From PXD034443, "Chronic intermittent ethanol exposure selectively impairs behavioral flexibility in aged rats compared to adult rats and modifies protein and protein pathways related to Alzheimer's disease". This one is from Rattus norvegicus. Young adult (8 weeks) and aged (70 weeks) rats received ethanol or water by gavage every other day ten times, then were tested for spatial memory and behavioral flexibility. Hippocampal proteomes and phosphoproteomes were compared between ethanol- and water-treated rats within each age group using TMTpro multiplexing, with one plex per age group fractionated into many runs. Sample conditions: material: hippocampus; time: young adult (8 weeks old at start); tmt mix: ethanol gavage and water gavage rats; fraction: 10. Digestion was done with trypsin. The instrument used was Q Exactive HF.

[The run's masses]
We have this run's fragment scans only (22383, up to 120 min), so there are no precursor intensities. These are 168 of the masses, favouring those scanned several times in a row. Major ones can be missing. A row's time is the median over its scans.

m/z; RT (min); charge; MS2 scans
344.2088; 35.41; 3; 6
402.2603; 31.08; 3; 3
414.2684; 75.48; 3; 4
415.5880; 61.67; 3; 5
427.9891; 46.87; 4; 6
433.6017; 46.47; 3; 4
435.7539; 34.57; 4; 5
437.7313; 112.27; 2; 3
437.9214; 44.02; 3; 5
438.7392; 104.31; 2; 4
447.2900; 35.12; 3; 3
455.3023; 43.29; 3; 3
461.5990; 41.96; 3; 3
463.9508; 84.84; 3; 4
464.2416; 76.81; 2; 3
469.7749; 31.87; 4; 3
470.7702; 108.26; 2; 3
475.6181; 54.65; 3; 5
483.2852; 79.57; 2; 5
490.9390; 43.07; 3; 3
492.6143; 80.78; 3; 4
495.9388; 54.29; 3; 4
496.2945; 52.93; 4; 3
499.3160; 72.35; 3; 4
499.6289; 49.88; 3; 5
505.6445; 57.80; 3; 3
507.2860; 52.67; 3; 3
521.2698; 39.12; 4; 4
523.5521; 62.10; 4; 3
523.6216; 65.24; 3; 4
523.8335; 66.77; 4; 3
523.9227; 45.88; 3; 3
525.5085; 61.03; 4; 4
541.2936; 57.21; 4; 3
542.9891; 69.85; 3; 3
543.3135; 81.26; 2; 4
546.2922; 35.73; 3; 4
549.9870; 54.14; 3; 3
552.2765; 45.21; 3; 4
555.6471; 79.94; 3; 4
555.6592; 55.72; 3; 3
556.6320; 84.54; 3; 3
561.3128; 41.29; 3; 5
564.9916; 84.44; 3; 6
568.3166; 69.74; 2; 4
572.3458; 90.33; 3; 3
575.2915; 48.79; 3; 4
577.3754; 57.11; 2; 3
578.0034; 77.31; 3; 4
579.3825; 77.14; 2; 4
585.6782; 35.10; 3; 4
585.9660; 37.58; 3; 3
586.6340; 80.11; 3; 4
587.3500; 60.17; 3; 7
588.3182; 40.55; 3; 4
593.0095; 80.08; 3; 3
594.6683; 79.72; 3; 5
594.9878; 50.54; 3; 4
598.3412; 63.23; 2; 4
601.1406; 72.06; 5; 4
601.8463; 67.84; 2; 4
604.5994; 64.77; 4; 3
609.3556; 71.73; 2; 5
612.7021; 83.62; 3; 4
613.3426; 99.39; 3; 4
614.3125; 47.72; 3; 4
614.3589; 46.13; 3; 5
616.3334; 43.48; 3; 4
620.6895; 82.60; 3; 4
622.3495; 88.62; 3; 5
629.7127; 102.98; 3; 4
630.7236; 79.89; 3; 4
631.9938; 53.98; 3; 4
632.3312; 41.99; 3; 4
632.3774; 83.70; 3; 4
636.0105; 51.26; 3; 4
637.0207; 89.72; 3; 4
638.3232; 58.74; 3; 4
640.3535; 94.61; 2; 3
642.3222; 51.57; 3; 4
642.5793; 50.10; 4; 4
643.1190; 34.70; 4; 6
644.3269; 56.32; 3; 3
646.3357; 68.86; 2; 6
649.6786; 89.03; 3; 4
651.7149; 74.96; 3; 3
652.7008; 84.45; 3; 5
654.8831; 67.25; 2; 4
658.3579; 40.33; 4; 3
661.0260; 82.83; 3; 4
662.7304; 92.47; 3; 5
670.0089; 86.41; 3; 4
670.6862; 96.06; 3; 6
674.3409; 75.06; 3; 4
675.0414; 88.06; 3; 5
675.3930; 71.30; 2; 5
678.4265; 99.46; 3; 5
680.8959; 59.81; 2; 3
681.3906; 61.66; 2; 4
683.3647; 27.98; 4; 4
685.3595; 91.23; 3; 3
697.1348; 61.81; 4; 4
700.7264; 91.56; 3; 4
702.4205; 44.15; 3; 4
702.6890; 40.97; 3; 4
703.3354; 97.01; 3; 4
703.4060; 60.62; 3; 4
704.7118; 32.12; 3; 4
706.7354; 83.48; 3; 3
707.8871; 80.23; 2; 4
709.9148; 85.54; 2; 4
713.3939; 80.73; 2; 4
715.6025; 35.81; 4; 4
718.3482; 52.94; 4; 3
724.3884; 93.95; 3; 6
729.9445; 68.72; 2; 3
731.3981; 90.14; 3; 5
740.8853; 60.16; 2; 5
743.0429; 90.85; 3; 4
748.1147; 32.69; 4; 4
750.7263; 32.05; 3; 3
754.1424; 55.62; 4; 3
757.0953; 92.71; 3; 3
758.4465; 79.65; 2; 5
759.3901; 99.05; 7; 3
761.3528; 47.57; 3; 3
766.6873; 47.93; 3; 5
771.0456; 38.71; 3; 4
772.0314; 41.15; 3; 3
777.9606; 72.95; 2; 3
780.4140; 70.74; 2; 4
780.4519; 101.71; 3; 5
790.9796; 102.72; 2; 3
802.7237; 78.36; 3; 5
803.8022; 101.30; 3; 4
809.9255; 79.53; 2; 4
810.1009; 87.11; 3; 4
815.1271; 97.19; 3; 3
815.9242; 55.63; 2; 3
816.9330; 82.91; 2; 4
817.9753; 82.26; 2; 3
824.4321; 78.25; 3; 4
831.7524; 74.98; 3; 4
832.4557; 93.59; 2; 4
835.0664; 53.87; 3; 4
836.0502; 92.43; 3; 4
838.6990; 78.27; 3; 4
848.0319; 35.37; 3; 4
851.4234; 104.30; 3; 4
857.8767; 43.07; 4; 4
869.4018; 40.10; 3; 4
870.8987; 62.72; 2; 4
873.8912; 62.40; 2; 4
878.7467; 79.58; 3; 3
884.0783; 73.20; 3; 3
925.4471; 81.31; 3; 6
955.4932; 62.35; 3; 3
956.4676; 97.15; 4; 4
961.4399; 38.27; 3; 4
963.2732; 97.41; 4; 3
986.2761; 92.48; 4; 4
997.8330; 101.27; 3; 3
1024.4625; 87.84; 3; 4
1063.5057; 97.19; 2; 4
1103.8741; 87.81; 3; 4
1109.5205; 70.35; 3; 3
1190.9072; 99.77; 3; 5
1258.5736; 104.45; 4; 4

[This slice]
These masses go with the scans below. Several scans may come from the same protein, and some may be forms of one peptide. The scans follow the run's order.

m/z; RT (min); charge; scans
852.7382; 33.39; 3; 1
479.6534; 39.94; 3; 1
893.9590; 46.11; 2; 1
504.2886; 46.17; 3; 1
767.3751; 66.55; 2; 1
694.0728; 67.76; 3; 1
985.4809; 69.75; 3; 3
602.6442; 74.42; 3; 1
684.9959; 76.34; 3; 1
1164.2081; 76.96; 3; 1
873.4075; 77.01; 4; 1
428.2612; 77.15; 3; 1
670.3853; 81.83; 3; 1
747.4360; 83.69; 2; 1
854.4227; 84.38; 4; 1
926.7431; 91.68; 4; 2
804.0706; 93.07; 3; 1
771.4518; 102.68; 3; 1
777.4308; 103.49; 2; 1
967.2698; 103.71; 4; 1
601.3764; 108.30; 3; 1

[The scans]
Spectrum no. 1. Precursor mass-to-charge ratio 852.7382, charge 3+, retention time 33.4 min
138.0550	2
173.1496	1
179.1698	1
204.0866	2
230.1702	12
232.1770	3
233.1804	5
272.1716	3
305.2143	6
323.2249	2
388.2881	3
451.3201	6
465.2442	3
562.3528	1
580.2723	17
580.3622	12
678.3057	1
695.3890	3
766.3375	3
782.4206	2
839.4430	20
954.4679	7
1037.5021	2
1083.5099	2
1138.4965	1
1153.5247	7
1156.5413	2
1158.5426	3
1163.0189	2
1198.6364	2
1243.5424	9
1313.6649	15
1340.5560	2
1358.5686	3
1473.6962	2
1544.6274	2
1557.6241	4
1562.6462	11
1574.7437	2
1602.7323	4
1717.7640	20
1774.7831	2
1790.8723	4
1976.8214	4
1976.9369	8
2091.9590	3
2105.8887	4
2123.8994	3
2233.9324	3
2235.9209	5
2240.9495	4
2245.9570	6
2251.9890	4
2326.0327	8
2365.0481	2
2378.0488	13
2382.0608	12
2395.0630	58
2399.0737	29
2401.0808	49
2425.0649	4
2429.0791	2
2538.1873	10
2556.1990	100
First choice: [TMTpro]-C[Carbamidomethyl]DGEK[TMTpro]DC[Carbamidomethyl]EDGSDEK[TMTpro] (prob. 0.99)
Fragment matches:
* 451.3201 = y_1+
* 580.3622 = y_2+
* 695.3890 = y_3+
* 782.4206 = y_4+
* 839.4430 = y_5+
* 954.4679 = y_6+
* 1083.5099 = y_7+
* 1243.5424 = y_8+
* 1358.5686 = y_9+
* 1790.8723 = y_10+
* 1976.9369 = y_12+
* 2091.9590 = y_13+
* 465.2442 = b_1+
* 580.2723 = b_2+
* 766.3375 = b_4+
* 1198.6364 = b_5+
* 1313.6649 = b_6+
* 1473.6962 = b_7+
* 1602.7323 = b_8+
* 1717.7640 = b_9+
* 1774.7831 = b_10+
* 2105.8887 = b_13+
* 562.3528 = y_2-H2O+
* 1340.5560 = y_9-H2O+
* 1574.7437 = a_8+
* 2556.1990 = p+
* 305.2143 = intact tag

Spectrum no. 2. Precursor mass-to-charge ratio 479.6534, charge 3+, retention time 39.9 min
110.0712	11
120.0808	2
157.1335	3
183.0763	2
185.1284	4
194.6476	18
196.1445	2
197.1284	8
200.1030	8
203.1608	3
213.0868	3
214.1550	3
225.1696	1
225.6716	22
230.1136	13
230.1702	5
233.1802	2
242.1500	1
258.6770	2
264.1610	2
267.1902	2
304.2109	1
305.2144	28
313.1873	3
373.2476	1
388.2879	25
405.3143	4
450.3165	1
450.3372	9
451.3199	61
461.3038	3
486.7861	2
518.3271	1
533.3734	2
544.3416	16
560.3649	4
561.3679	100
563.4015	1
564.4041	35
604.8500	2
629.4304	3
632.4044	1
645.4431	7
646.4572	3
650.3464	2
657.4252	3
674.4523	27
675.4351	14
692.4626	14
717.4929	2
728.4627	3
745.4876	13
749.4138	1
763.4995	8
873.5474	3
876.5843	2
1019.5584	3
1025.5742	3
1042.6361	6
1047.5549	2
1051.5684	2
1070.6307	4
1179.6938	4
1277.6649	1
First choice: K[TMTpro]QLAQIK[TMTpro] (prob. 0.80); alternatively [TMTpro]-KQLAQIK[TMTpro] (prob. 0.10)
These differ only in where the modification sits.
Fragment matches (best match):
* 451.3199 = y_1+
* 564.4041 = y_2+
* 692.4626 = y_3+
* 763.4995 = y_4+
* 876.5843 = y_5+
* 561.3679 = b_2+
* 674.4523 = b_3+
* 745.4876 = b_4+
* 373.2476 = b_4++
* 873.5474 = b_5+
* 675.4351 = y_3-NH3+
* 544.3416 = b_2-NH3+
* 657.4252 = b_3-NH3+
* 728.4627 = b_4-NH3+
* 405.3143 = a_1+
* 533.3734 = a_2+
* 646.4572 = a_3+
* 717.4929 = a_4+
* 157.1335 = int(LA-CO)
* 185.1284 = int(LA)
* 200.1030 = int(AQ)
* 214.1550 = int(QL-CO)
* 242.1500 = int(QL)
* 313.1873 = int(QLA)
* 305.2144 = intact tag

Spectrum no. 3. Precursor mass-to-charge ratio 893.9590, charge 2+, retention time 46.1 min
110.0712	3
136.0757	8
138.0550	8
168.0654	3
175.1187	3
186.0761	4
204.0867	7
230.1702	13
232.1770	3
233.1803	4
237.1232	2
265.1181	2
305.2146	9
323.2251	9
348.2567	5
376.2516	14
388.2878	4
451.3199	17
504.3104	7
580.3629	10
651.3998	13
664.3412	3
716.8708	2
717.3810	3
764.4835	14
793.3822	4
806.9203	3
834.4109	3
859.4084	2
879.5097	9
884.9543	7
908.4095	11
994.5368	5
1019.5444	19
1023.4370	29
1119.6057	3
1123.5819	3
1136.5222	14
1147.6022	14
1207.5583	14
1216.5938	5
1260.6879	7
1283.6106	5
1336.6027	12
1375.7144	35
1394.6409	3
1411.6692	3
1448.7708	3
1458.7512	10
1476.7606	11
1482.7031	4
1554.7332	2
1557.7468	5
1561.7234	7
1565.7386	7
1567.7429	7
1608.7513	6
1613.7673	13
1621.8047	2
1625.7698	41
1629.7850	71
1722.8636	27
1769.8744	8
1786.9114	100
First choice: [TMTpro]-AQC[Carbamidomethyl]EDDLAEK[TMTpro] (prob. 0.99)
Fragment matches:
* 451.3199 = y_1+
* 580.3629 = y_2+
* 651.3998 = y_3+
* 764.4835 = y_4+
* 879.5097 = y_5+
* 994.5368 = y_6+
* 1123.5819 = y_7+
* 1283.6106 = y_8+
* 1411.6692 = y_9+
* 376.2516 = b_1+
* 504.3104 = b_2+
* 664.3412 = b_3+
* 793.3822 = b_4+
* 908.4095 = b_5+
* 1023.4370 = b_6+
* 1136.5222 = b_7+
* 1207.5583 = b_8+
* 1336.6027 = b_9+
* 1394.6409 = y_9-NH3+
* 348.2567 = a_1+
* 884.9543 = p-H2O++
* 1786.9114 = p+
* 305.2146 = intact tag

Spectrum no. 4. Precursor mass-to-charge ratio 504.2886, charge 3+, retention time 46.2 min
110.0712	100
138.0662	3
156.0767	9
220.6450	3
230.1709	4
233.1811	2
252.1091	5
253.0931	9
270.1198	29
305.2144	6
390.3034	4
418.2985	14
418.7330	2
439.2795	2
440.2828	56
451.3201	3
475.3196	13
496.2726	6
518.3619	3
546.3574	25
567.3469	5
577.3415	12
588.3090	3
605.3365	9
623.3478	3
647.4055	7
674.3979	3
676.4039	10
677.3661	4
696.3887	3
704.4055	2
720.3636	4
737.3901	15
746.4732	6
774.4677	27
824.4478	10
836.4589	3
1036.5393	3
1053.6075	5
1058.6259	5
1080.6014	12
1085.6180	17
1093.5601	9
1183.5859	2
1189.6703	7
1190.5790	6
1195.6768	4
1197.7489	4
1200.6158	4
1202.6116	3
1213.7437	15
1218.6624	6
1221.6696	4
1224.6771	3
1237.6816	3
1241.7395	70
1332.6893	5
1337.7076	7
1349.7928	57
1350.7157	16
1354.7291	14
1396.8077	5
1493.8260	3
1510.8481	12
First choice: not identified

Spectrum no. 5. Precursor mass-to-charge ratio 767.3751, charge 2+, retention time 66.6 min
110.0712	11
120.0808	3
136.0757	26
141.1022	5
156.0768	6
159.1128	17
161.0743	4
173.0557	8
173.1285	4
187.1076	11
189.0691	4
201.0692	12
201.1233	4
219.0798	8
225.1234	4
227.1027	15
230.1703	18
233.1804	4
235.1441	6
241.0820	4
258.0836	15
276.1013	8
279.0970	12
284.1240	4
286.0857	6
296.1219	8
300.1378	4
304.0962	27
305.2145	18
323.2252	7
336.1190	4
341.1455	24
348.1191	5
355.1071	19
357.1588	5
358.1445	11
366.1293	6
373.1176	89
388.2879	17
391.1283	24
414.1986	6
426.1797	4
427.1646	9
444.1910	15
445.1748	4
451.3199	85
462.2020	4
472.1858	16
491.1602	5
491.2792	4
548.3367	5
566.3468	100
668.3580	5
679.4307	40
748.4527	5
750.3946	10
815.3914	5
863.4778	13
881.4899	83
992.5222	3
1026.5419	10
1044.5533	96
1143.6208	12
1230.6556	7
First choice: DGMSVYDSLDK[TMTpro] (prob. 0.99)
Fragment matches:
* 451.3199 = y_1+
* 566.3468 = y_2+
* 679.4307 = y_3+
* 881.4899 = y_5+
* 1044.5533 = y_6+
* 1143.6208 = y_7+
* 1230.6556 = y_8+
* 173.0557 = b_2+
* 304.0962 = b_3+
* 391.1283 = b_4+
* 548.3367 = y_2-H2O+
* 748.4527 = y_4-H2O+
* 863.4778 = y_5-H2O+
* 1026.5419 = y_6-H2O+
* 286.0857 = b_3-H2O+
* 373.1176 = b_4-H2O+
* 472.1858 = b_5-H2O+
* 276.1013 = a_3+
* 159.1128 = int(SV-CO)
* 161.0743 = int(GM-CO)
* 173.1285 = int(SL-CO)
* 187.1076 = int(SV)
* 189.0691 = int(GM)
* 201.0692 = int(MS-H2O)
* 201.1233 = int(SL)
* 219.0798 = int(MS)
* 279.0970 = int(YD)
* 348.1191 = int(YDS-H2O)
* 366.1293 = int(YDS)
* 136.0757 = Imm-Y
* 305.2145 = intact tag

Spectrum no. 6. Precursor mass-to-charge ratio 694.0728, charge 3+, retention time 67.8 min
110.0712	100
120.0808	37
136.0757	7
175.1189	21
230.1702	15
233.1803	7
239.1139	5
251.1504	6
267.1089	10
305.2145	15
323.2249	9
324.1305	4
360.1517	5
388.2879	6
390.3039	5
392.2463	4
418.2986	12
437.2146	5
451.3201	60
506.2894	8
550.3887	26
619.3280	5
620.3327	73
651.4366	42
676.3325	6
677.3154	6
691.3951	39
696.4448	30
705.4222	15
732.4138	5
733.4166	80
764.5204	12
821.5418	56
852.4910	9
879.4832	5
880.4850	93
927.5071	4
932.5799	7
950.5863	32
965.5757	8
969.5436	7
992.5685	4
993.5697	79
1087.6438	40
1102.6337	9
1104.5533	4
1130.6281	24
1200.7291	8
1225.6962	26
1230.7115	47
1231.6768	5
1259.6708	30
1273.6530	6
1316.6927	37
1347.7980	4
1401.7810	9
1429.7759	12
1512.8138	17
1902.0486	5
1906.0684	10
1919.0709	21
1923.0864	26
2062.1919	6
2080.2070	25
First choice: [TMTpro]-SNNIFLHEGLTVK[TMTpro] (prob. 0.99)
Fragment matches:
* 451.3201 = y_1+
* 550.3887 = y_2+
* 651.4366 = y_3+
* 764.5204 = y_4+
* 821.5418 = y_5+
* 950.5863 = y_6+
* 1087.6438 = y_7+
* 1200.7291 = y_8+
* 1347.7980 = y_9+
* 392.2463 = b_1+
* 506.2894 = b_2+
* 620.3327 = b_3+
* 733.4166 = b_4+
* 880.4850 = b_5+
* 993.5697 = b_6+
* 1130.6281 = b_7+
* 1259.6708 = b_8+
* 1316.6927 = b_9+
* 1429.7759 = b_10+
* 932.5799 = y_6-H2O+
* 1512.8138 = b_11-H2O+
* 705.4222 = a_4+
* 852.4910 = a_5+
* 965.5757 = a_6+
* 1102.6337 = a_7+
* 1231.6768 = a_8+
* 1401.7810 = a_10+
* 2080.2070 = p+
* 239.1139 = int(HE-CO)
* 251.1504 = int(LH)
* 267.1089 = int(HE)
* 324.1305 = int(HEG)
* 437.2146 = int(LHEG)
* 110.0712 = Imm-H
* 120.0808 = Imm-F
* 305.2145 = intact tag

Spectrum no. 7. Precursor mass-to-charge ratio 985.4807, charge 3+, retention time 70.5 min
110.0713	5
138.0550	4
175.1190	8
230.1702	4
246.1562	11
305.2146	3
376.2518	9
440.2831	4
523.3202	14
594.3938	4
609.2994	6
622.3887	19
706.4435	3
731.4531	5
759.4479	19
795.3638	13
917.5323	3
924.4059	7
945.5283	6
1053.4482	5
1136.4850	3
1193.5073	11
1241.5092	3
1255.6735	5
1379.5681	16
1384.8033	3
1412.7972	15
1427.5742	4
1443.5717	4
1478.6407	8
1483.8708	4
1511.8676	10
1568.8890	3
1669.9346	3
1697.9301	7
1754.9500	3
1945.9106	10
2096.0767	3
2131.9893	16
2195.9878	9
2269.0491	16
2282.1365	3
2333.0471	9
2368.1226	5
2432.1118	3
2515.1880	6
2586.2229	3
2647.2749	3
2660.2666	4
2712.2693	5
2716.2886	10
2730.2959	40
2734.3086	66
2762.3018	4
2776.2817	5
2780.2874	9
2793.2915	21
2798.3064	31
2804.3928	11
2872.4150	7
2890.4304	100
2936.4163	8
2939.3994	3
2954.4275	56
First choice: unassigned

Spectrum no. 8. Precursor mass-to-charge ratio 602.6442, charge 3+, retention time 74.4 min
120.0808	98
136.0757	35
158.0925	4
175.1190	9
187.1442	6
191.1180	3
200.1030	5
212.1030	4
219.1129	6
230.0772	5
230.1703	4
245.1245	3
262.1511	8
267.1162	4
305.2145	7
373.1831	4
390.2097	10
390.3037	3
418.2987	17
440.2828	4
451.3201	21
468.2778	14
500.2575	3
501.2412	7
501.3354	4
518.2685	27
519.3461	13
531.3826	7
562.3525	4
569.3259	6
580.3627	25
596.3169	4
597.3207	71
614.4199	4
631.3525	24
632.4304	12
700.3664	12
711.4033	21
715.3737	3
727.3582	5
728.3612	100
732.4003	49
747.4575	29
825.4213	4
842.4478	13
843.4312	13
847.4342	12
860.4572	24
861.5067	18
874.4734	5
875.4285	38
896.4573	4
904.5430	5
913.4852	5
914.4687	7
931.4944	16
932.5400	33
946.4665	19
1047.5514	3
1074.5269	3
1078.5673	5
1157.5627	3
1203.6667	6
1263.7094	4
First choice: [TMTpro]-YEMFAQTLQQSR (prob. 0.99)
Fragment matches:
* 175.1190 = y_1+
* 262.1511 = y_2+
* 390.2097 = y_3+
* 518.2685 = y_4+
* 631.3525 = y_5+
* 732.4003 = y_6+
* 860.4572 = y_7+
* 931.4944 = y_8+
* 1078.5673 = y_9+
* 468.2778 = b_1+
* 597.3207 = b_2+
* 728.3612 = b_3+
* 875.4285 = b_4+
* 946.4665 = b_5+
* 1074.5269 = b_6+
* 158.0925 = y_1-NH3+
* 245.1245 = y_2-NH3+
* 373.1831 = y_3-NH3+
* 500.2575 = y_4-H2O+
* 501.2412 = y_4-NH3+
* 715.3737 = y_6-NH3+
* 842.4478 = y_7-H2O+
* 843.4312 = y_7-NH3+
* 913.4852 = y_8-H2O+
* 914.4687 = y_8-NH3+
* 1157.5627 = b_7-H2O+
* 440.2828 = a_1+
* 569.3259 = a_2+
* 700.3664 = a_3+
* 847.4342 = a_4+
* 191.1180 = int(FA-CO)
* 200.1030 = int(AQ)
* 219.1129 = int(FA)
* 120.0808 = Imm-F
* 136.0757 = Imm-Y
* 305.2145 = intact tag

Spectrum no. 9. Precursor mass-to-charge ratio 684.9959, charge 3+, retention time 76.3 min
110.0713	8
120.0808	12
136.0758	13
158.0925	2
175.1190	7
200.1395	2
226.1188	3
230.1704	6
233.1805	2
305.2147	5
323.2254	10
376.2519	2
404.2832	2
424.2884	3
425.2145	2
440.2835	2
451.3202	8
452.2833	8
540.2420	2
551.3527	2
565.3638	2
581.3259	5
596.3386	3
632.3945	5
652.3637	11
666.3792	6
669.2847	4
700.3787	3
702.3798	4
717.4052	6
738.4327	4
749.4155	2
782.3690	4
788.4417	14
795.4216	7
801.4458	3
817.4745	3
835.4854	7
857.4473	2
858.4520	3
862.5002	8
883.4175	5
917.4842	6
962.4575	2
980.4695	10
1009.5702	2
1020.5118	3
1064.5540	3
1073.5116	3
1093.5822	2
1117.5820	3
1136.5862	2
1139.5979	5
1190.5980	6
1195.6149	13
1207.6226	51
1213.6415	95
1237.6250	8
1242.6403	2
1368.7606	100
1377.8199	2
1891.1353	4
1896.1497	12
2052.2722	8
First choice: [TMTpro]-FVDEYDPTIEDSYR (prob. 0.99)
Fragment matches:
* 175.1190 = y_1+
* 425.2145 = y_3+
* 540.2420 = y_4+
* 669.2847 = y_5+
* 782.3690 = y_6+
* 883.4175 = y_7+
* 980.4695 = y_8+
* 452.2833 = b_1+
* 551.3527 = b_2+
* 666.3792 = b_3+
* 795.4216 = b_4+
* 1073.5116 = b_6+
* 158.0925 = y_1-NH3+
* 962.4575 = y_8-H2O+
* 424.2884 = a_1+
* 120.0808 = Imm-F
* 136.0758 = Imm-Y
* 305.2147 = intact tag

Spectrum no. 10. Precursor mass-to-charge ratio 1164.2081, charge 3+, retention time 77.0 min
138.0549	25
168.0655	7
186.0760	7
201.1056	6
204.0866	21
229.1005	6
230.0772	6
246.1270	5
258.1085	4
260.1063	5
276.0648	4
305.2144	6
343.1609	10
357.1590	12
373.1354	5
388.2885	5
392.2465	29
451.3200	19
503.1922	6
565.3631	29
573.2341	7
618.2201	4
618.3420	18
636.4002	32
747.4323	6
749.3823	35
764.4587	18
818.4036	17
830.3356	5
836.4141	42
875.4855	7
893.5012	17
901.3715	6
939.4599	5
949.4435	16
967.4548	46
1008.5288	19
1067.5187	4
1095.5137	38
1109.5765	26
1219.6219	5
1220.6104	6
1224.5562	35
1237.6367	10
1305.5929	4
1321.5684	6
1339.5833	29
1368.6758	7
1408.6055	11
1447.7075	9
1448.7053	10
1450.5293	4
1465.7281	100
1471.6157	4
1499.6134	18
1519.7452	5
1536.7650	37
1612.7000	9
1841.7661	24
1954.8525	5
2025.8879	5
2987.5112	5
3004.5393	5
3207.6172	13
First choice: [TMTpro]-SPEMSMQEDC[Carbamidomethyl]INDIAPMQTDEQANK[TMTpro] (prob. 0.99)
Fragment matches:
* 451.3200 = y_1+
* 565.3631 = y_2+
* 636.4002 = y_3+
* 764.4587 = y_4+
* 893.5012 = y_5+
* 1008.5288 = y_6+
* 1109.5765 = y_7+
* 1237.6367 = y_8+
* 1368.6758 = y_9+
* 1465.7281 = y_10+
* 1536.7650 = y_11+
* 392.2465 = b_1+
* 618.3420 = b_3+
* 749.3823 = b_4+
* 836.4141 = b_5+
* 967.4548 = b_6+
* 1095.5137 = b_7+
* 1224.5562 = b_8+
* 1339.5833 = b_9+
* 1499.6134 = b_10+
* 1612.7000 = b_11+
* 1841.7661 = b_13+
* 1954.8525 = b_14+
* 2025.8879 = b_15+
* 747.4323 = y_4-NH3+
* 875.4855 = y_5-H2O+
* 1219.6219 = y_8-H2O+
* 1220.6104 = y_8-NH3+
* 1447.7075 = y_10-H2O+
* 1448.7053 = y_10-NH3+
* 1519.7452 = y_11-NH3+
* 1067.5187 = y_16-H2O++
* 818.4036 = b_5-H2O+
* 949.4435 = b_6-H2O+
* 1321.5684 = b_9-H2O+
* 939.4599 = a_6+
* 1471.6157 = a_10+
* 201.1056 = int(PM-CO)
* 229.1005 = int(PM)
* 230.0772 = int(ND)
* 258.1085 = int(QE)
* 260.1063 = int(MQ)
* 276.0648 = int(DC[Carbamidomethyl])
* 343.1609 = int(IND)
* 357.1590 = int(PMQ)
* 373.1354 = int(QED)
* 503.1922 = int(DC[Carbamidomethyl]IN)
* 573.2341 = int(PMQTD)
* 305.2144 = intact tag

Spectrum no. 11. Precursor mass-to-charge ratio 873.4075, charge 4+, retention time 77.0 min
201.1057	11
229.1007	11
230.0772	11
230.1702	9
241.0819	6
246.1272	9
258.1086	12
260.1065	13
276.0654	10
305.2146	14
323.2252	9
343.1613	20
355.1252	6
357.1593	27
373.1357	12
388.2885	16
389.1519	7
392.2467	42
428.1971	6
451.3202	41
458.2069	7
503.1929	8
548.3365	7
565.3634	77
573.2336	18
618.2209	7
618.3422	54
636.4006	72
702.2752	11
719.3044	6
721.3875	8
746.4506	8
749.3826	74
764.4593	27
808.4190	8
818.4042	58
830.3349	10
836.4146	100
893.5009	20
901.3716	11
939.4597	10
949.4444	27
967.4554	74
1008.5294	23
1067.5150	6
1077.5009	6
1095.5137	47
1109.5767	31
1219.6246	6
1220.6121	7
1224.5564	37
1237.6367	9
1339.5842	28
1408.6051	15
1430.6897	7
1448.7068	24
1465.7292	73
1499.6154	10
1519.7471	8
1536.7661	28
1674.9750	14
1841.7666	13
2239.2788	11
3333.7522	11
The same neutral mass as scan 10, in a different charge state and at about the same time. Shared peaks include scan 10's y_3+, y_4+, y_5+, y_6+, y_7+, y_8+, y_10+ and y_11+.
First choice: [TMTpro]-SPEMSMQEDC[Carbamidomethyl]INDIAPMQTDEQANK[TMTpro] (prob. 0.99)
Fragment matches:
* 451.3202 = y_1+
* 565.3634 = y_2+
* 636.4006 = y_3+
* 764.4593 = y_4+
* 893.5009 = y_5+
* 1008.5294 = y_6+
* 1109.5767 = y_7+
* 1237.6367 = y_8+
* 1465.7292 = y_10+
* 1536.7661 = y_11+
* 392.2467 = b_1+
* 618.3422 = b_3+
* 749.3826 = b_4+
* 836.4146 = b_5+
* 967.4554 = b_6+
* 1095.5137 = b_7+
* 1224.5564 = b_8+
* 1339.5842 = b_9+
* 1499.6154 = b_10+
* 1841.7666 = b_13+
* 548.3365 = y_2-NH3+
* 746.4506 = y_4-H2O+
* 1219.6246 = y_8-H2O+
* 1220.6121 = y_8-NH3+
* 1448.7068 = y_10-NH3+
* 1519.7471 = y_11-NH3+
* 1067.5150 = y_16-H2O++
* 818.4042 = b_5-H2O+
* 949.4444 = b_6-H2O+
* 1077.5009 = b_7-H2O+
* 721.3875 = a_4+
* 808.4190 = a_5+
* 939.4597 = a_6+
* 201.1057 = int(PM-CO)
* 229.1007 = int(PM)
* 230.0772 = int(ND)
* 258.1086 = int(QE)
* 260.1065 = int(MQ)
* 276.0654 = int(DC[Carbamidomethyl])
* 343.1613 = int(IND)
* 355.1252 = int(QED-H2O)
* 357.1593 = int(PMQ)
* 373.1357 = int(QED)
* 389.1519 = int(MQE)
* 428.1971 = int(APMQ)
* 458.2069 = int(PMQT)
* 503.1929 = int(DC[Carbamidomethyl]IN)
* 573.2336 = int(PMQTD)
* 702.2752 = int(PMQTDE)
* 305.2146 = intact tag

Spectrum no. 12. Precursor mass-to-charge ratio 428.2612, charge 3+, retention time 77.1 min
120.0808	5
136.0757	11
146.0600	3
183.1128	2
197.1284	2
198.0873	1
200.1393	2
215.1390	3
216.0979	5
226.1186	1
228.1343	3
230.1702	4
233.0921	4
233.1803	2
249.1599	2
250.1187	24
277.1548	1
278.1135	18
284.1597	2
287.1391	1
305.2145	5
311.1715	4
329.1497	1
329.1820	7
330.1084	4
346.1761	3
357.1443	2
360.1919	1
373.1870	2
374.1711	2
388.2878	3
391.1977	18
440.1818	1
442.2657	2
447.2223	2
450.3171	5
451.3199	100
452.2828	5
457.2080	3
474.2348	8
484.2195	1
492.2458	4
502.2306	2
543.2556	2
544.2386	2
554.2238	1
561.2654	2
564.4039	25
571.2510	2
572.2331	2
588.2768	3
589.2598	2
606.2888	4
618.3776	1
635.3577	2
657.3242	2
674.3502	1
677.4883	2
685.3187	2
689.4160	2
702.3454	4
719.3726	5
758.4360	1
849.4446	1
First choice: NYLTNLLK[TMTpro] (prob. 0.99)
Fragment matches:
* 451.3199 = y_1+
* 564.4039 = y_2+
* 677.4883 = y_3+
* 278.1135 = b_2+
* 391.1977 = b_3+
* 492.2458 = b_4+
* 606.2888 = b_5+
* 719.3726 = b_6+
* 373.1870 = b_3-H2O+
* 374.1711 = b_3-NH3+
* 474.2348 = b_4-H2O+
* 588.2768 = b_5-H2O+
* 589.2598 = b_5-NH3+
* 702.3454 = b_6-NH3+
* 250.1187 = a_2+
* 197.1284 = int(LT-H2O)
* 198.0873 = int(TN-H2O)
* 200.1393 = int(NL-CO)
* 215.1390 = int(LT)
* 216.0979 = int(TN)
* 228.1343 = int(NL)
* 249.1599 = int(YL-CO)
* 277.1548 = int(YL)
* 311.1715 = int(LTN-H2O)
* 329.1820 = int(LTN)
* 442.2657 = int(LTNL)
* 136.0757 = Imm-Y
* 305.2145 = intact tag

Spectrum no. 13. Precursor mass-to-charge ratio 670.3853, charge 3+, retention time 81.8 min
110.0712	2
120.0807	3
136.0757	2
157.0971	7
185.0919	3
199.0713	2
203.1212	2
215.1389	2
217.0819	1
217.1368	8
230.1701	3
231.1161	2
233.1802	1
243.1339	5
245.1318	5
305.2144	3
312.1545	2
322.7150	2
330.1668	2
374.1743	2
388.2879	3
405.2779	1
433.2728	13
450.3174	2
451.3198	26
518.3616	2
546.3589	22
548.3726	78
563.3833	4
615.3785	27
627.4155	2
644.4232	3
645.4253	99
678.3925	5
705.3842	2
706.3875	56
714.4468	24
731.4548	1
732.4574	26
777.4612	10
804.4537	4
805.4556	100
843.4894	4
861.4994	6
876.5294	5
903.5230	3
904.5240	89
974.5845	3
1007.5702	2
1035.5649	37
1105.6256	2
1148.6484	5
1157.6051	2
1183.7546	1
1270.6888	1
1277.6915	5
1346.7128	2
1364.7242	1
First choice: [TMTpro]-QIC[Carbamidomethyl]VVMLESPPK[TMTpro] (prob. 0.99)
Fragment matches:
* 451.3198 = y_1+
* 548.3726 = y_2+
* 645.4253 = y_3+
* 732.4574 = y_4+
* 861.4994 = y_5+
* 974.5845 = y_6+
* 1105.6256 = y_7+
* 433.2728 = b_1+
* 546.3589 = b_2+
* 706.3875 = b_3+
* 805.4556 = b_4+
* 904.5240 = b_5+
* 1035.5649 = b_6+
* 1148.6484 = b_7+
* 1277.6915 = b_8+
* 1364.7242 = b_9+
* 627.4155 = y_3-H2O+
* 714.4468 = y_4-H2O+
* 843.4894 = y_5-H2O+
* 1346.7128 = b_9-H2O+
* 405.2779 = a_1+
* 518.3616 = a_2+
* 678.3925 = a_3+
* 777.4612 = a_4+
* 876.5294 = a_5+
* 1007.5702 = a_6+
* 157.0971 = int(SP-CO)
* 185.0919 = int(SP)
* 199.0713 = int(ES-H2O)
* 203.1212 = int(VM-CO)
* 215.1389 = int(LE-CO)
* 217.0819 = int(ES)
* 217.1368 = int(ML-CO)
* 231.1161 = int(VM)
* 243.1339 = int(LE)
* 245.1318 = int(ML)
* 312.1545 = int(LES-H2O)
* 330.1668 = int(LES)
* 374.1743 = int(MLE)
* 305.2144 = intact tag

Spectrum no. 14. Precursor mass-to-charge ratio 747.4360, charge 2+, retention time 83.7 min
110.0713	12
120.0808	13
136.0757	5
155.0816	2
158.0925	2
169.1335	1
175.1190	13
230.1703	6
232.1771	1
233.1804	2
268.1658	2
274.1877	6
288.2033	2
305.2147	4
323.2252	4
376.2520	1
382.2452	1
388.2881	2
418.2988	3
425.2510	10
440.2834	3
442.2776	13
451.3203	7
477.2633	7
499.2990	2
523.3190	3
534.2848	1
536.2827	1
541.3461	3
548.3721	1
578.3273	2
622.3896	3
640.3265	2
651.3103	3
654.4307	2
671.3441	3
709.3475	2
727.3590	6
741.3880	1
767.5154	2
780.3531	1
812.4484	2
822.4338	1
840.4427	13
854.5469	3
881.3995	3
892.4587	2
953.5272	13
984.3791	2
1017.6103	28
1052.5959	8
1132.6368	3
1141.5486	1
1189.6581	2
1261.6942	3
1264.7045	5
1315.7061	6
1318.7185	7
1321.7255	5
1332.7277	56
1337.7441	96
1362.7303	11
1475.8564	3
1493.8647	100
First choice: [TMTpro]-GDYSLLVPGLR (prob. 0.99)
Fragment matches:
* 175.1190 = y_1+
* 288.2033 = y_2+
* 442.2776 = y_4+
* 541.3461 = y_5+
* 654.4307 = y_6+
* 767.5154 = y_7+
* 854.5469 = y_8+
* 1017.6103 = y_9+
* 1132.6368 = y_10+
* 477.2633 = b_2+
* 640.3265 = b_3+
* 727.3590 = b_4+
* 840.4427 = b_5+
* 953.5272 = b_6+
* 1052.5959 = b_7+
* 158.0925 = y_1-NH3+
* 425.2510 = y_4-NH3+
* 709.3475 = b_4-H2O+
* 822.4338 = b_5-H2O+
* 812.4484 = a_5+
* 1493.8647 = p+
* 268.1658 = int(PGL)
* 136.0757 = Imm-Y
* 305.2147 = intact tag

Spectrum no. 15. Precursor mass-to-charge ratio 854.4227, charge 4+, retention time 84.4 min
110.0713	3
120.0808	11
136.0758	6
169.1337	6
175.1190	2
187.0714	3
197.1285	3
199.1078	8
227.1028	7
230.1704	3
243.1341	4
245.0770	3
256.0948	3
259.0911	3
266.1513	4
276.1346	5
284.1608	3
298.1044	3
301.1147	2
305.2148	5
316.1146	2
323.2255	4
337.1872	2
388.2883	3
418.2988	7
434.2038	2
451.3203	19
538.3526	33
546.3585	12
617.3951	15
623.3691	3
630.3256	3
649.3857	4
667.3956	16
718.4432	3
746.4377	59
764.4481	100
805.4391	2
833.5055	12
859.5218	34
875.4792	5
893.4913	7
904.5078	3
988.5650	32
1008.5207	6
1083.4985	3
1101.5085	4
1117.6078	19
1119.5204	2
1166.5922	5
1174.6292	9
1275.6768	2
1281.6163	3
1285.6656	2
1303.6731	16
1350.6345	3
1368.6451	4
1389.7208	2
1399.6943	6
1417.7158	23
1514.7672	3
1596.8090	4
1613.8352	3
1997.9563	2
First choice: [TMTpro]-LQAELEEGENPVSAFQSDGTDEPESK[TMTpro] (prob. 0.99)
Fragment matches:
* 451.3203 = y_1+
* 538.3526 = y_2+
* 667.3956 = y_3+
* 764.4481 = y_4+
* 893.4913 = y_5+
* 1008.5207 = y_6+
* 1166.5922 = y_8+
* 1281.6163 = y_9+
* 1368.6451 = y_10+
* 1997.9563 = y_16+
* 418.2988 = b_1+
* 546.3585 = b_2+
* 617.3951 = b_3+
* 746.4377 = b_4+
* 859.5218 = b_5+
* 988.5650 = b_6+
* 1117.6078 = b_7+
* 1174.6292 = b_8+
* 1303.6731 = b_9+
* 1417.7158 = b_10+
* 1514.7672 = b_11+
* 1613.8352 = b_12+
* 649.3857 = y_3-H2O+
* 875.4792 = y_5-H2O+
* 1350.6345 = y_10-H2O+
* 1285.6656 = b_9-H2O+
* 1399.6943 = b_10-H2O+
* 1596.8090 = b_12-NH3+
* 718.4432 = a_4+
* 1275.6768 = a_9+
* 1389.7208 = a_10+
* 169.1337 = int(PV-CO)
* 187.0714 = int(EG)
* 197.1285 = int(PV)
* 199.1078 = int(EP-CO)
* 227.1028 = int(EP)
* 243.1341 = int(EL)
* 245.0770 = int(DE)
* 259.0911 = int(EE)
* 266.1513 = int(PVS-H2O)
* 276.1346 = int(FQ)
* 284.1608 = int(PVS)
* 298.1044 = int(EEG-H2O)
* 301.1147 = int(GEN)
* 316.1146 = int(EEG)
* 434.2038 = int(SAFQ)
* 630.3256 = int(PVSAFQ)
* 120.0808 = Imm-F
* 305.2148 = intact tag

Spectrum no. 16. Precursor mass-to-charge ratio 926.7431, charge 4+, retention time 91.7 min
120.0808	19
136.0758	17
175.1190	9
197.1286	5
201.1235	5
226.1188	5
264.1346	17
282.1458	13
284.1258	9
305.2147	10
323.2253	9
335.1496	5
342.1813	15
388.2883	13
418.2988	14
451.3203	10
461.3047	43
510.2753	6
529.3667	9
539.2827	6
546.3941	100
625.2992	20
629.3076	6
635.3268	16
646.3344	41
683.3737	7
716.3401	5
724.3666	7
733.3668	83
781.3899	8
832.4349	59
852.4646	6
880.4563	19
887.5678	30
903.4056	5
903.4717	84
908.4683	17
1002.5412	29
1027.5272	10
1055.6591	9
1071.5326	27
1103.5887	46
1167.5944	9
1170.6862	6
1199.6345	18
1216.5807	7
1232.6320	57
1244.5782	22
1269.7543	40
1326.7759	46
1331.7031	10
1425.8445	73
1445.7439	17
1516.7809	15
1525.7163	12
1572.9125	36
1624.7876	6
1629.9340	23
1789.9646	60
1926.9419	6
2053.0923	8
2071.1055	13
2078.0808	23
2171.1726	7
First choice: no confident match

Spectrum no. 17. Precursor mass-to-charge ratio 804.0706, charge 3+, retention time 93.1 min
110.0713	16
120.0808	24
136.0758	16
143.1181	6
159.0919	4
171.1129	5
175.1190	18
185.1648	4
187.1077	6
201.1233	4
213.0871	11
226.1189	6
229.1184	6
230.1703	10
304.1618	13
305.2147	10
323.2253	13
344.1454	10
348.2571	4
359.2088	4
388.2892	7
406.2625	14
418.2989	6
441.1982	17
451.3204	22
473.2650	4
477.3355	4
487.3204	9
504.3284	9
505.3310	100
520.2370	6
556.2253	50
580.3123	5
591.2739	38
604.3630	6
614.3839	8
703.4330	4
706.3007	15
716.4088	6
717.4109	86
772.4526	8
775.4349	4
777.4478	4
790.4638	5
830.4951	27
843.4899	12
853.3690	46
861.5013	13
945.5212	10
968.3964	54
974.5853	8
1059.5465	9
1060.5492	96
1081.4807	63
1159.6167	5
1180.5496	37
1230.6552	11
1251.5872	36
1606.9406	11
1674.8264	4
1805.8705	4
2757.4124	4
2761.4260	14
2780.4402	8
First choice: [TMTpro]-TVPDIDDVAVIDFDASEER (prob. 0.99)
Fragment matches:
* 175.1190 = y_1+
* 304.1618 = y_2+
* 520.2370 = y_4+
* 591.2739 = y_5+
* 706.3007 = y_6+
* 853.3690 = y_7+
* 968.3964 = y_8+
* 1081.4807 = y_9+
* 1180.5496 = y_10+
* 1251.5872 = y_11+
* 406.2625 = b_1+
* 505.3310 = b_2+
* 717.4109 = b_4+
* 830.4951 = b_5+
* 945.5212 = b_6+
* 1060.5492 = b_7+
* 1159.6167 = b_8+
* 1230.6552 = b_9+
* 487.3204 = b_2-H2O+
* 477.3355 = a_2+
* 143.1181 = int(VA-CO)
* 171.1129 = int(VA)
* 201.1233 = int(DI-CO)
* 213.0871 = int(PD)
* 229.1184 = int(DI)
* 344.1454 = int(DID)
* 441.1982 = int(PDID)
* 556.2253 = int(PDIDD)
* 120.0808 = Imm-F
* 305.2147 = intact tag

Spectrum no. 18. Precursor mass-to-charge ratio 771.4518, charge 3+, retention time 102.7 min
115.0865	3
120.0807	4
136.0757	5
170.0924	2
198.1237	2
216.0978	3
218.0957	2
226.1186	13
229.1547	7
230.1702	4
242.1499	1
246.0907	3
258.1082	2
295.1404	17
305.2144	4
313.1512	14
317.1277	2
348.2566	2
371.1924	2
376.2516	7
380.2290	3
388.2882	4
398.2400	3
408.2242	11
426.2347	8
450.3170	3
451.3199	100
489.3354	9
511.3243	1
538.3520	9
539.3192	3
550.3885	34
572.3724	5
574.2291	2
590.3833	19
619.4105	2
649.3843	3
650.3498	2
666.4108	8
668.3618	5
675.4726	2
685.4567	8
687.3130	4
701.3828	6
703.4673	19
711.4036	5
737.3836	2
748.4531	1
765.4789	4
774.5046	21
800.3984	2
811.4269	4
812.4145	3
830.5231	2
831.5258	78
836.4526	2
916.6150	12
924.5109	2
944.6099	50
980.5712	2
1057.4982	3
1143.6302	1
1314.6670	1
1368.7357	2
First choice: [TMTpro]-AITIAGIPQSIIEC[Trioxidation]VK[TMTpro] (prob. 0.90)
Fragment matches:
* 451.3199 = y_1+
* 550.3885 = y_2+
* 701.3828 = y_3+
* 1143.6302 = y_7+
* 1368.7357 = y_9+
* 376.2516 = b_1+
* 489.3354 = b_2+
* 590.3833 = b_3+
* 703.4673 = b_4+
* 774.5046 = b_5+
* 831.5258 = b_6+
* 944.6099 = b_7+
* 812.4145 = y_4-H2O+
* 572.3724 = b_3-H2O+
* 685.4567 = b_4-H2O+
* 348.2566 = a_1+
* 675.4726 = a_4+
* 916.6150 = a_7+
* 198.1237 = int(PQ-CO)
* 216.0978 = int(QS)
* 226.1186 = int(PQ)
* 242.1499 = int(IAG)
* 295.1404 = int(PQS-H2O)
* 313.1512 = int(PQS)
* 426.2347 = int(IPQS)
* 539.3192 = int(PQSII)
* 668.3618 = int(PQSIIE)
* 305.2144 = intact tag

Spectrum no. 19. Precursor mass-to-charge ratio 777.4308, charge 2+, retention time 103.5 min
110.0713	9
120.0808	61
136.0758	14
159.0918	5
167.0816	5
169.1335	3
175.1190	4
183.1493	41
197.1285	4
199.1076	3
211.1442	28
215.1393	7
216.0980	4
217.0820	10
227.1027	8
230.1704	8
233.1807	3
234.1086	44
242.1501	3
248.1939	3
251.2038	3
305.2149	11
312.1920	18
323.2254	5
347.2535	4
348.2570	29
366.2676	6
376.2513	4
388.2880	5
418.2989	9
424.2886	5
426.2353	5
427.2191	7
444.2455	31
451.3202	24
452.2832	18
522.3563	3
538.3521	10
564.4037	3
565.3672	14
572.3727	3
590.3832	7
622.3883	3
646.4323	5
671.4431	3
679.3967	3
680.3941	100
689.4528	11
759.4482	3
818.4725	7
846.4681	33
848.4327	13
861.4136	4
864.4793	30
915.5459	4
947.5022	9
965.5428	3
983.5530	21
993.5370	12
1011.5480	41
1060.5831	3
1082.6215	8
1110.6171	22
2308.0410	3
First choice: [TMTpro]-FLDPSFVPITN (prob. 0.99)
Fragment matches:
* 234.1086 = y_2+
* 444.2455 = y_4+
* 452.2832 = b_1+
* 565.3672 = b_2+
* 680.3941 = b_3+
* 864.4793 = b_5+
* 1011.5480 = b_6+
* 1110.6171 = b_7+
* 216.0980 = y_2-H2O+
* 217.0820 = y_2-NH3+
* 426.2353 = y_4-H2O+
* 427.2191 = y_4-NH3+
* 846.4681 = b_5-H2O+
* 993.5370 = b_6-H2O+
* 424.2886 = a_1+
* 983.5530 = a_6+
* 1082.6215 = a_7+
* 169.1335 = int(VP-CO)
* 183.1493 = int(PI-CO)
* 197.1285 = int(VP)
* 211.1442 = int(PI)
* 215.1393 = int(IT)
* 312.1920 = int(PIT)
* 120.0808 = Imm-F
* 305.2149 = intact tag

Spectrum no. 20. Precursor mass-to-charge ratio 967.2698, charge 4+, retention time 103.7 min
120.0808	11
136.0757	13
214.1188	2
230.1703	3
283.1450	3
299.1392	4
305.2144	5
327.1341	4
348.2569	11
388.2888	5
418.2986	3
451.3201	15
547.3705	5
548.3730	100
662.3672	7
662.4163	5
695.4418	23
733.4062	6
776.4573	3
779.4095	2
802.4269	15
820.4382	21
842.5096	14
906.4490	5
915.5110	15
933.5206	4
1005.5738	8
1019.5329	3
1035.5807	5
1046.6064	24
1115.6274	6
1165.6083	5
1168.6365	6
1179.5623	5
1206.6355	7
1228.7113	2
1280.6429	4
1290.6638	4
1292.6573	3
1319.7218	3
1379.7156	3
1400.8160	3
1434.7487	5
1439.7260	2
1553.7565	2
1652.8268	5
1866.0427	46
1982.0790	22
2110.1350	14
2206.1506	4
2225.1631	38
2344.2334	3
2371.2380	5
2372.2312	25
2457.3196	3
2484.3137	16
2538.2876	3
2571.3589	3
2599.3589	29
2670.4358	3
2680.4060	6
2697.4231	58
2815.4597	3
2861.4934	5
First choice: [TMTpro]-LEDASILC[Carbamidomethyl]LDK[TMTpro]DQDFLNVYYFFPK[TMTpro] (prob. 0.99)
Fragment matches:
* 451.3201 = y_1+
* 548.3730 = y_2+
* 695.4418 = y_3+
* 842.5096 = y_4+
* 1005.5738 = y_5+
* 1168.6365 = y_6+
* 418.2986 = b_1+
* 662.3672 = b_3+
* 733.4062 = b_4+
* 820.4382 = b_5+
* 933.5206 = b_6+
* 1046.6064 = b_7+
* 1206.6355 = b_8+
* 1319.7218 = b_9+
* 1434.7487 = b_10+
* 1982.0790 = b_12+
* 2110.1350 = b_13+
* 2225.1631 = b_14+
* 2372.2312 = b_15+
* 2599.3589 = b_17+
* 2861.4934 = b_19+
* 802.4269 = b_5-H2O+
* 915.5110 = b_6-H2O+
* 2680.4060 = b_18-H2O+
* 2344.2334 = a_15+
* 2571.3589 = a_17+
* 214.1188 = int(NV)
* 299.1392 = int(YY-CO)
* 327.1341 = int(YY)
* 120.0808 = Imm-F
* 136.0757 = Imm-Y
* 305.2144 = intact tag

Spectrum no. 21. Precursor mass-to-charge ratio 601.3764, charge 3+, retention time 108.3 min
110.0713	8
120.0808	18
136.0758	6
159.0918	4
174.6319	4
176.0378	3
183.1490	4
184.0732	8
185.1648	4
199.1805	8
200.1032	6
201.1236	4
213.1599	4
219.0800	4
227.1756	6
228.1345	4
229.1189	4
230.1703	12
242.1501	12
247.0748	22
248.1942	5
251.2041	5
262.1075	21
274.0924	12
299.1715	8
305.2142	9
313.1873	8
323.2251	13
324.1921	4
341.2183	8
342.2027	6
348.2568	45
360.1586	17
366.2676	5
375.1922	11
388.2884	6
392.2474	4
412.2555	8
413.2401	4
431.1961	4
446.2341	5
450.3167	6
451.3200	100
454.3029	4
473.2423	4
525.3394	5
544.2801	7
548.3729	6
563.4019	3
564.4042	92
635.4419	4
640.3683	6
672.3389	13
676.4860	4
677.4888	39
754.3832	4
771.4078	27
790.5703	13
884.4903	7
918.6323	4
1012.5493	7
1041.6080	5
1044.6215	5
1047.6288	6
First choice: MDILAQVLQILLK[TMTpro] (prob. 0.99)
Fragment matches:
* 451.3200 = y_1+
* 564.4042 = y_2+
* 677.4888 = y_3+
* 790.5703 = y_4+
* 918.6323 = y_5+
* 247.0748 = b_2+
* 360.1586 = b_3+
* 473.2423 = b_4+
* 544.2801 = b_5+
* 672.3389 = b_6+
* 771.4078 = b_7+
* 884.4903 = b_8+
* 1012.5493 = b_9+
* 754.3832 = b_7-NH3+
* 219.0800 = a_2+
* 185.1648 = int(VL-CO)
* 199.1805 = int(IL-CO)
* 200.1032 = int(AQ)
* 201.1236 = int(DI-CO)
* 213.1599 = int(VL)
* 227.1756 = int(IL)
* 228.1345 = int(QV)
* 229.1189 = int(DI)
* 242.1501 = int(LQ)
* 299.1715 = int(AQV)
* 313.1873 = int(LAQ)
* 341.2183 = int(QVL)
* 342.2027 = int(DIL)
* 412.2555 = int(LAQV)
* 413.2401 = int(DILA)
* 454.3029 = int(VLQI)
* 305.2142 = intact tag

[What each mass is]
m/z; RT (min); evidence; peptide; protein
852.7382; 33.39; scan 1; [TMTpro]-C[Carbamidomethyl]DGEK[TMTpro]DC[Carbamidomethyl]EDGSDEK[TMTpro]; Lrp1b
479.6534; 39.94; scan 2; K[TMTpro]QLAQIK[TMTpro] (site uncertain); Vcp
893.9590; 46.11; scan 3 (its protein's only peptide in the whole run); [TMTpro]-AQC[Carbamidomethyl]EDDLAEK[TMTpro]; Asph (rests on one peptide)
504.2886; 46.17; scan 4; unlabelled; -
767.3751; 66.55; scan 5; DGMSVYDSLDK[TMTpro]; Araf
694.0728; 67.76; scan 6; [TMTpro]-SNNIFLHEGLTVK[TMTpro]; Araf (or a close relative)
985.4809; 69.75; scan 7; unlabelled; -
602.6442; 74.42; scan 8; [TMTpro]-YEMFAQTLQQSR; Vcp
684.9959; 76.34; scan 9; [TMTpro]-FVDEYDPTIEDSYR; Kras (or a close relative)
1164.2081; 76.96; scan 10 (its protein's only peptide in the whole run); [TMTpro]-SPEMSMQEDC[Carbamidomethyl]INDIAPMQTDEQANK[TMTpro]; Oga (rests on one peptide)
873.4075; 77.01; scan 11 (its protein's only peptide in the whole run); [TMTpro]-SPEMSMQEDC[Carbamidomethyl]INDIAPMQTDEQANK[TMTpro]; Oga (rests on one peptide)
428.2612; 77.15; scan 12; NYLTNLLK[TMTpro]; Cul1
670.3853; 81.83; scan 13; [TMTpro]-QIC[Carbamidomethyl]VVMLESPPK[TMTpro]; Pcbp2
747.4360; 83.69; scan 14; [TMTpro]-GDYSLLVPGLR; Lrp1b
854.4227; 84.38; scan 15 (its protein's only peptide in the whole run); [TMTpro]-LQAELEEGENPVSAFQSDGTDEPESK[TMTpro]; Smg5 (rests on one peptide)
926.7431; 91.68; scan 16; unlabelled; -
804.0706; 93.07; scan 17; [TMTpro]-TVPDIDDVAVIDFDASEER; Lrp1b
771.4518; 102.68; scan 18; [TMTpro]-AITIAGIPQSIIEC[Trioxidation]VK[TMTpro]; Pcbp2
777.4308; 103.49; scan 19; [TMTpro]-FLDPSFVPITN; St8sia3
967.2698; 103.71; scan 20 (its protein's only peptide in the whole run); [TMTpro]-LEDASILC[Carbamidomethyl]LDK[TMTpro]DQDFLNVYYFFPK[TMTpro]; Gucy1a1 (rests on one peptide)
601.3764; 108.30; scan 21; MDILAQVLQILLK[TMTpro]; Cul1

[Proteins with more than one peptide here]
- Scans 1, 14 and 17: 3 peptides of LDL receptor related protein 1B (Lrp1b, F1M443). These scans cover residues 750-763, 955-965 and 1278-1296 of its 4243 residues.
- Scans 2 and 8: 2 peptides of Transitional endoplasmic reticulum ATPase (Vcp, P46462). These scans cover residues 211-217 and 755-766 of its 806 residues.
- Scans 5 and 6: 2 peptides of Serine/threonine-protein kinase A-Raf (Araf, P14056). These scans cover residues 37-47 and 430-442 of its 604 residues. 1 of the peptides could also come from a close relative.
- Scans 12 and 21: 2 peptides of Cullin-1 (Cul1, A0A8I5Y0H0). These scans cover residues 98-105 and 633-645 of its 777 residues.
- Scans 13 and 18: 2 peptides of Poly(rC) binding protein 2 (Pcbp2, A0A8I6AP00). These scans cover residues 145-172 of its 467 residues.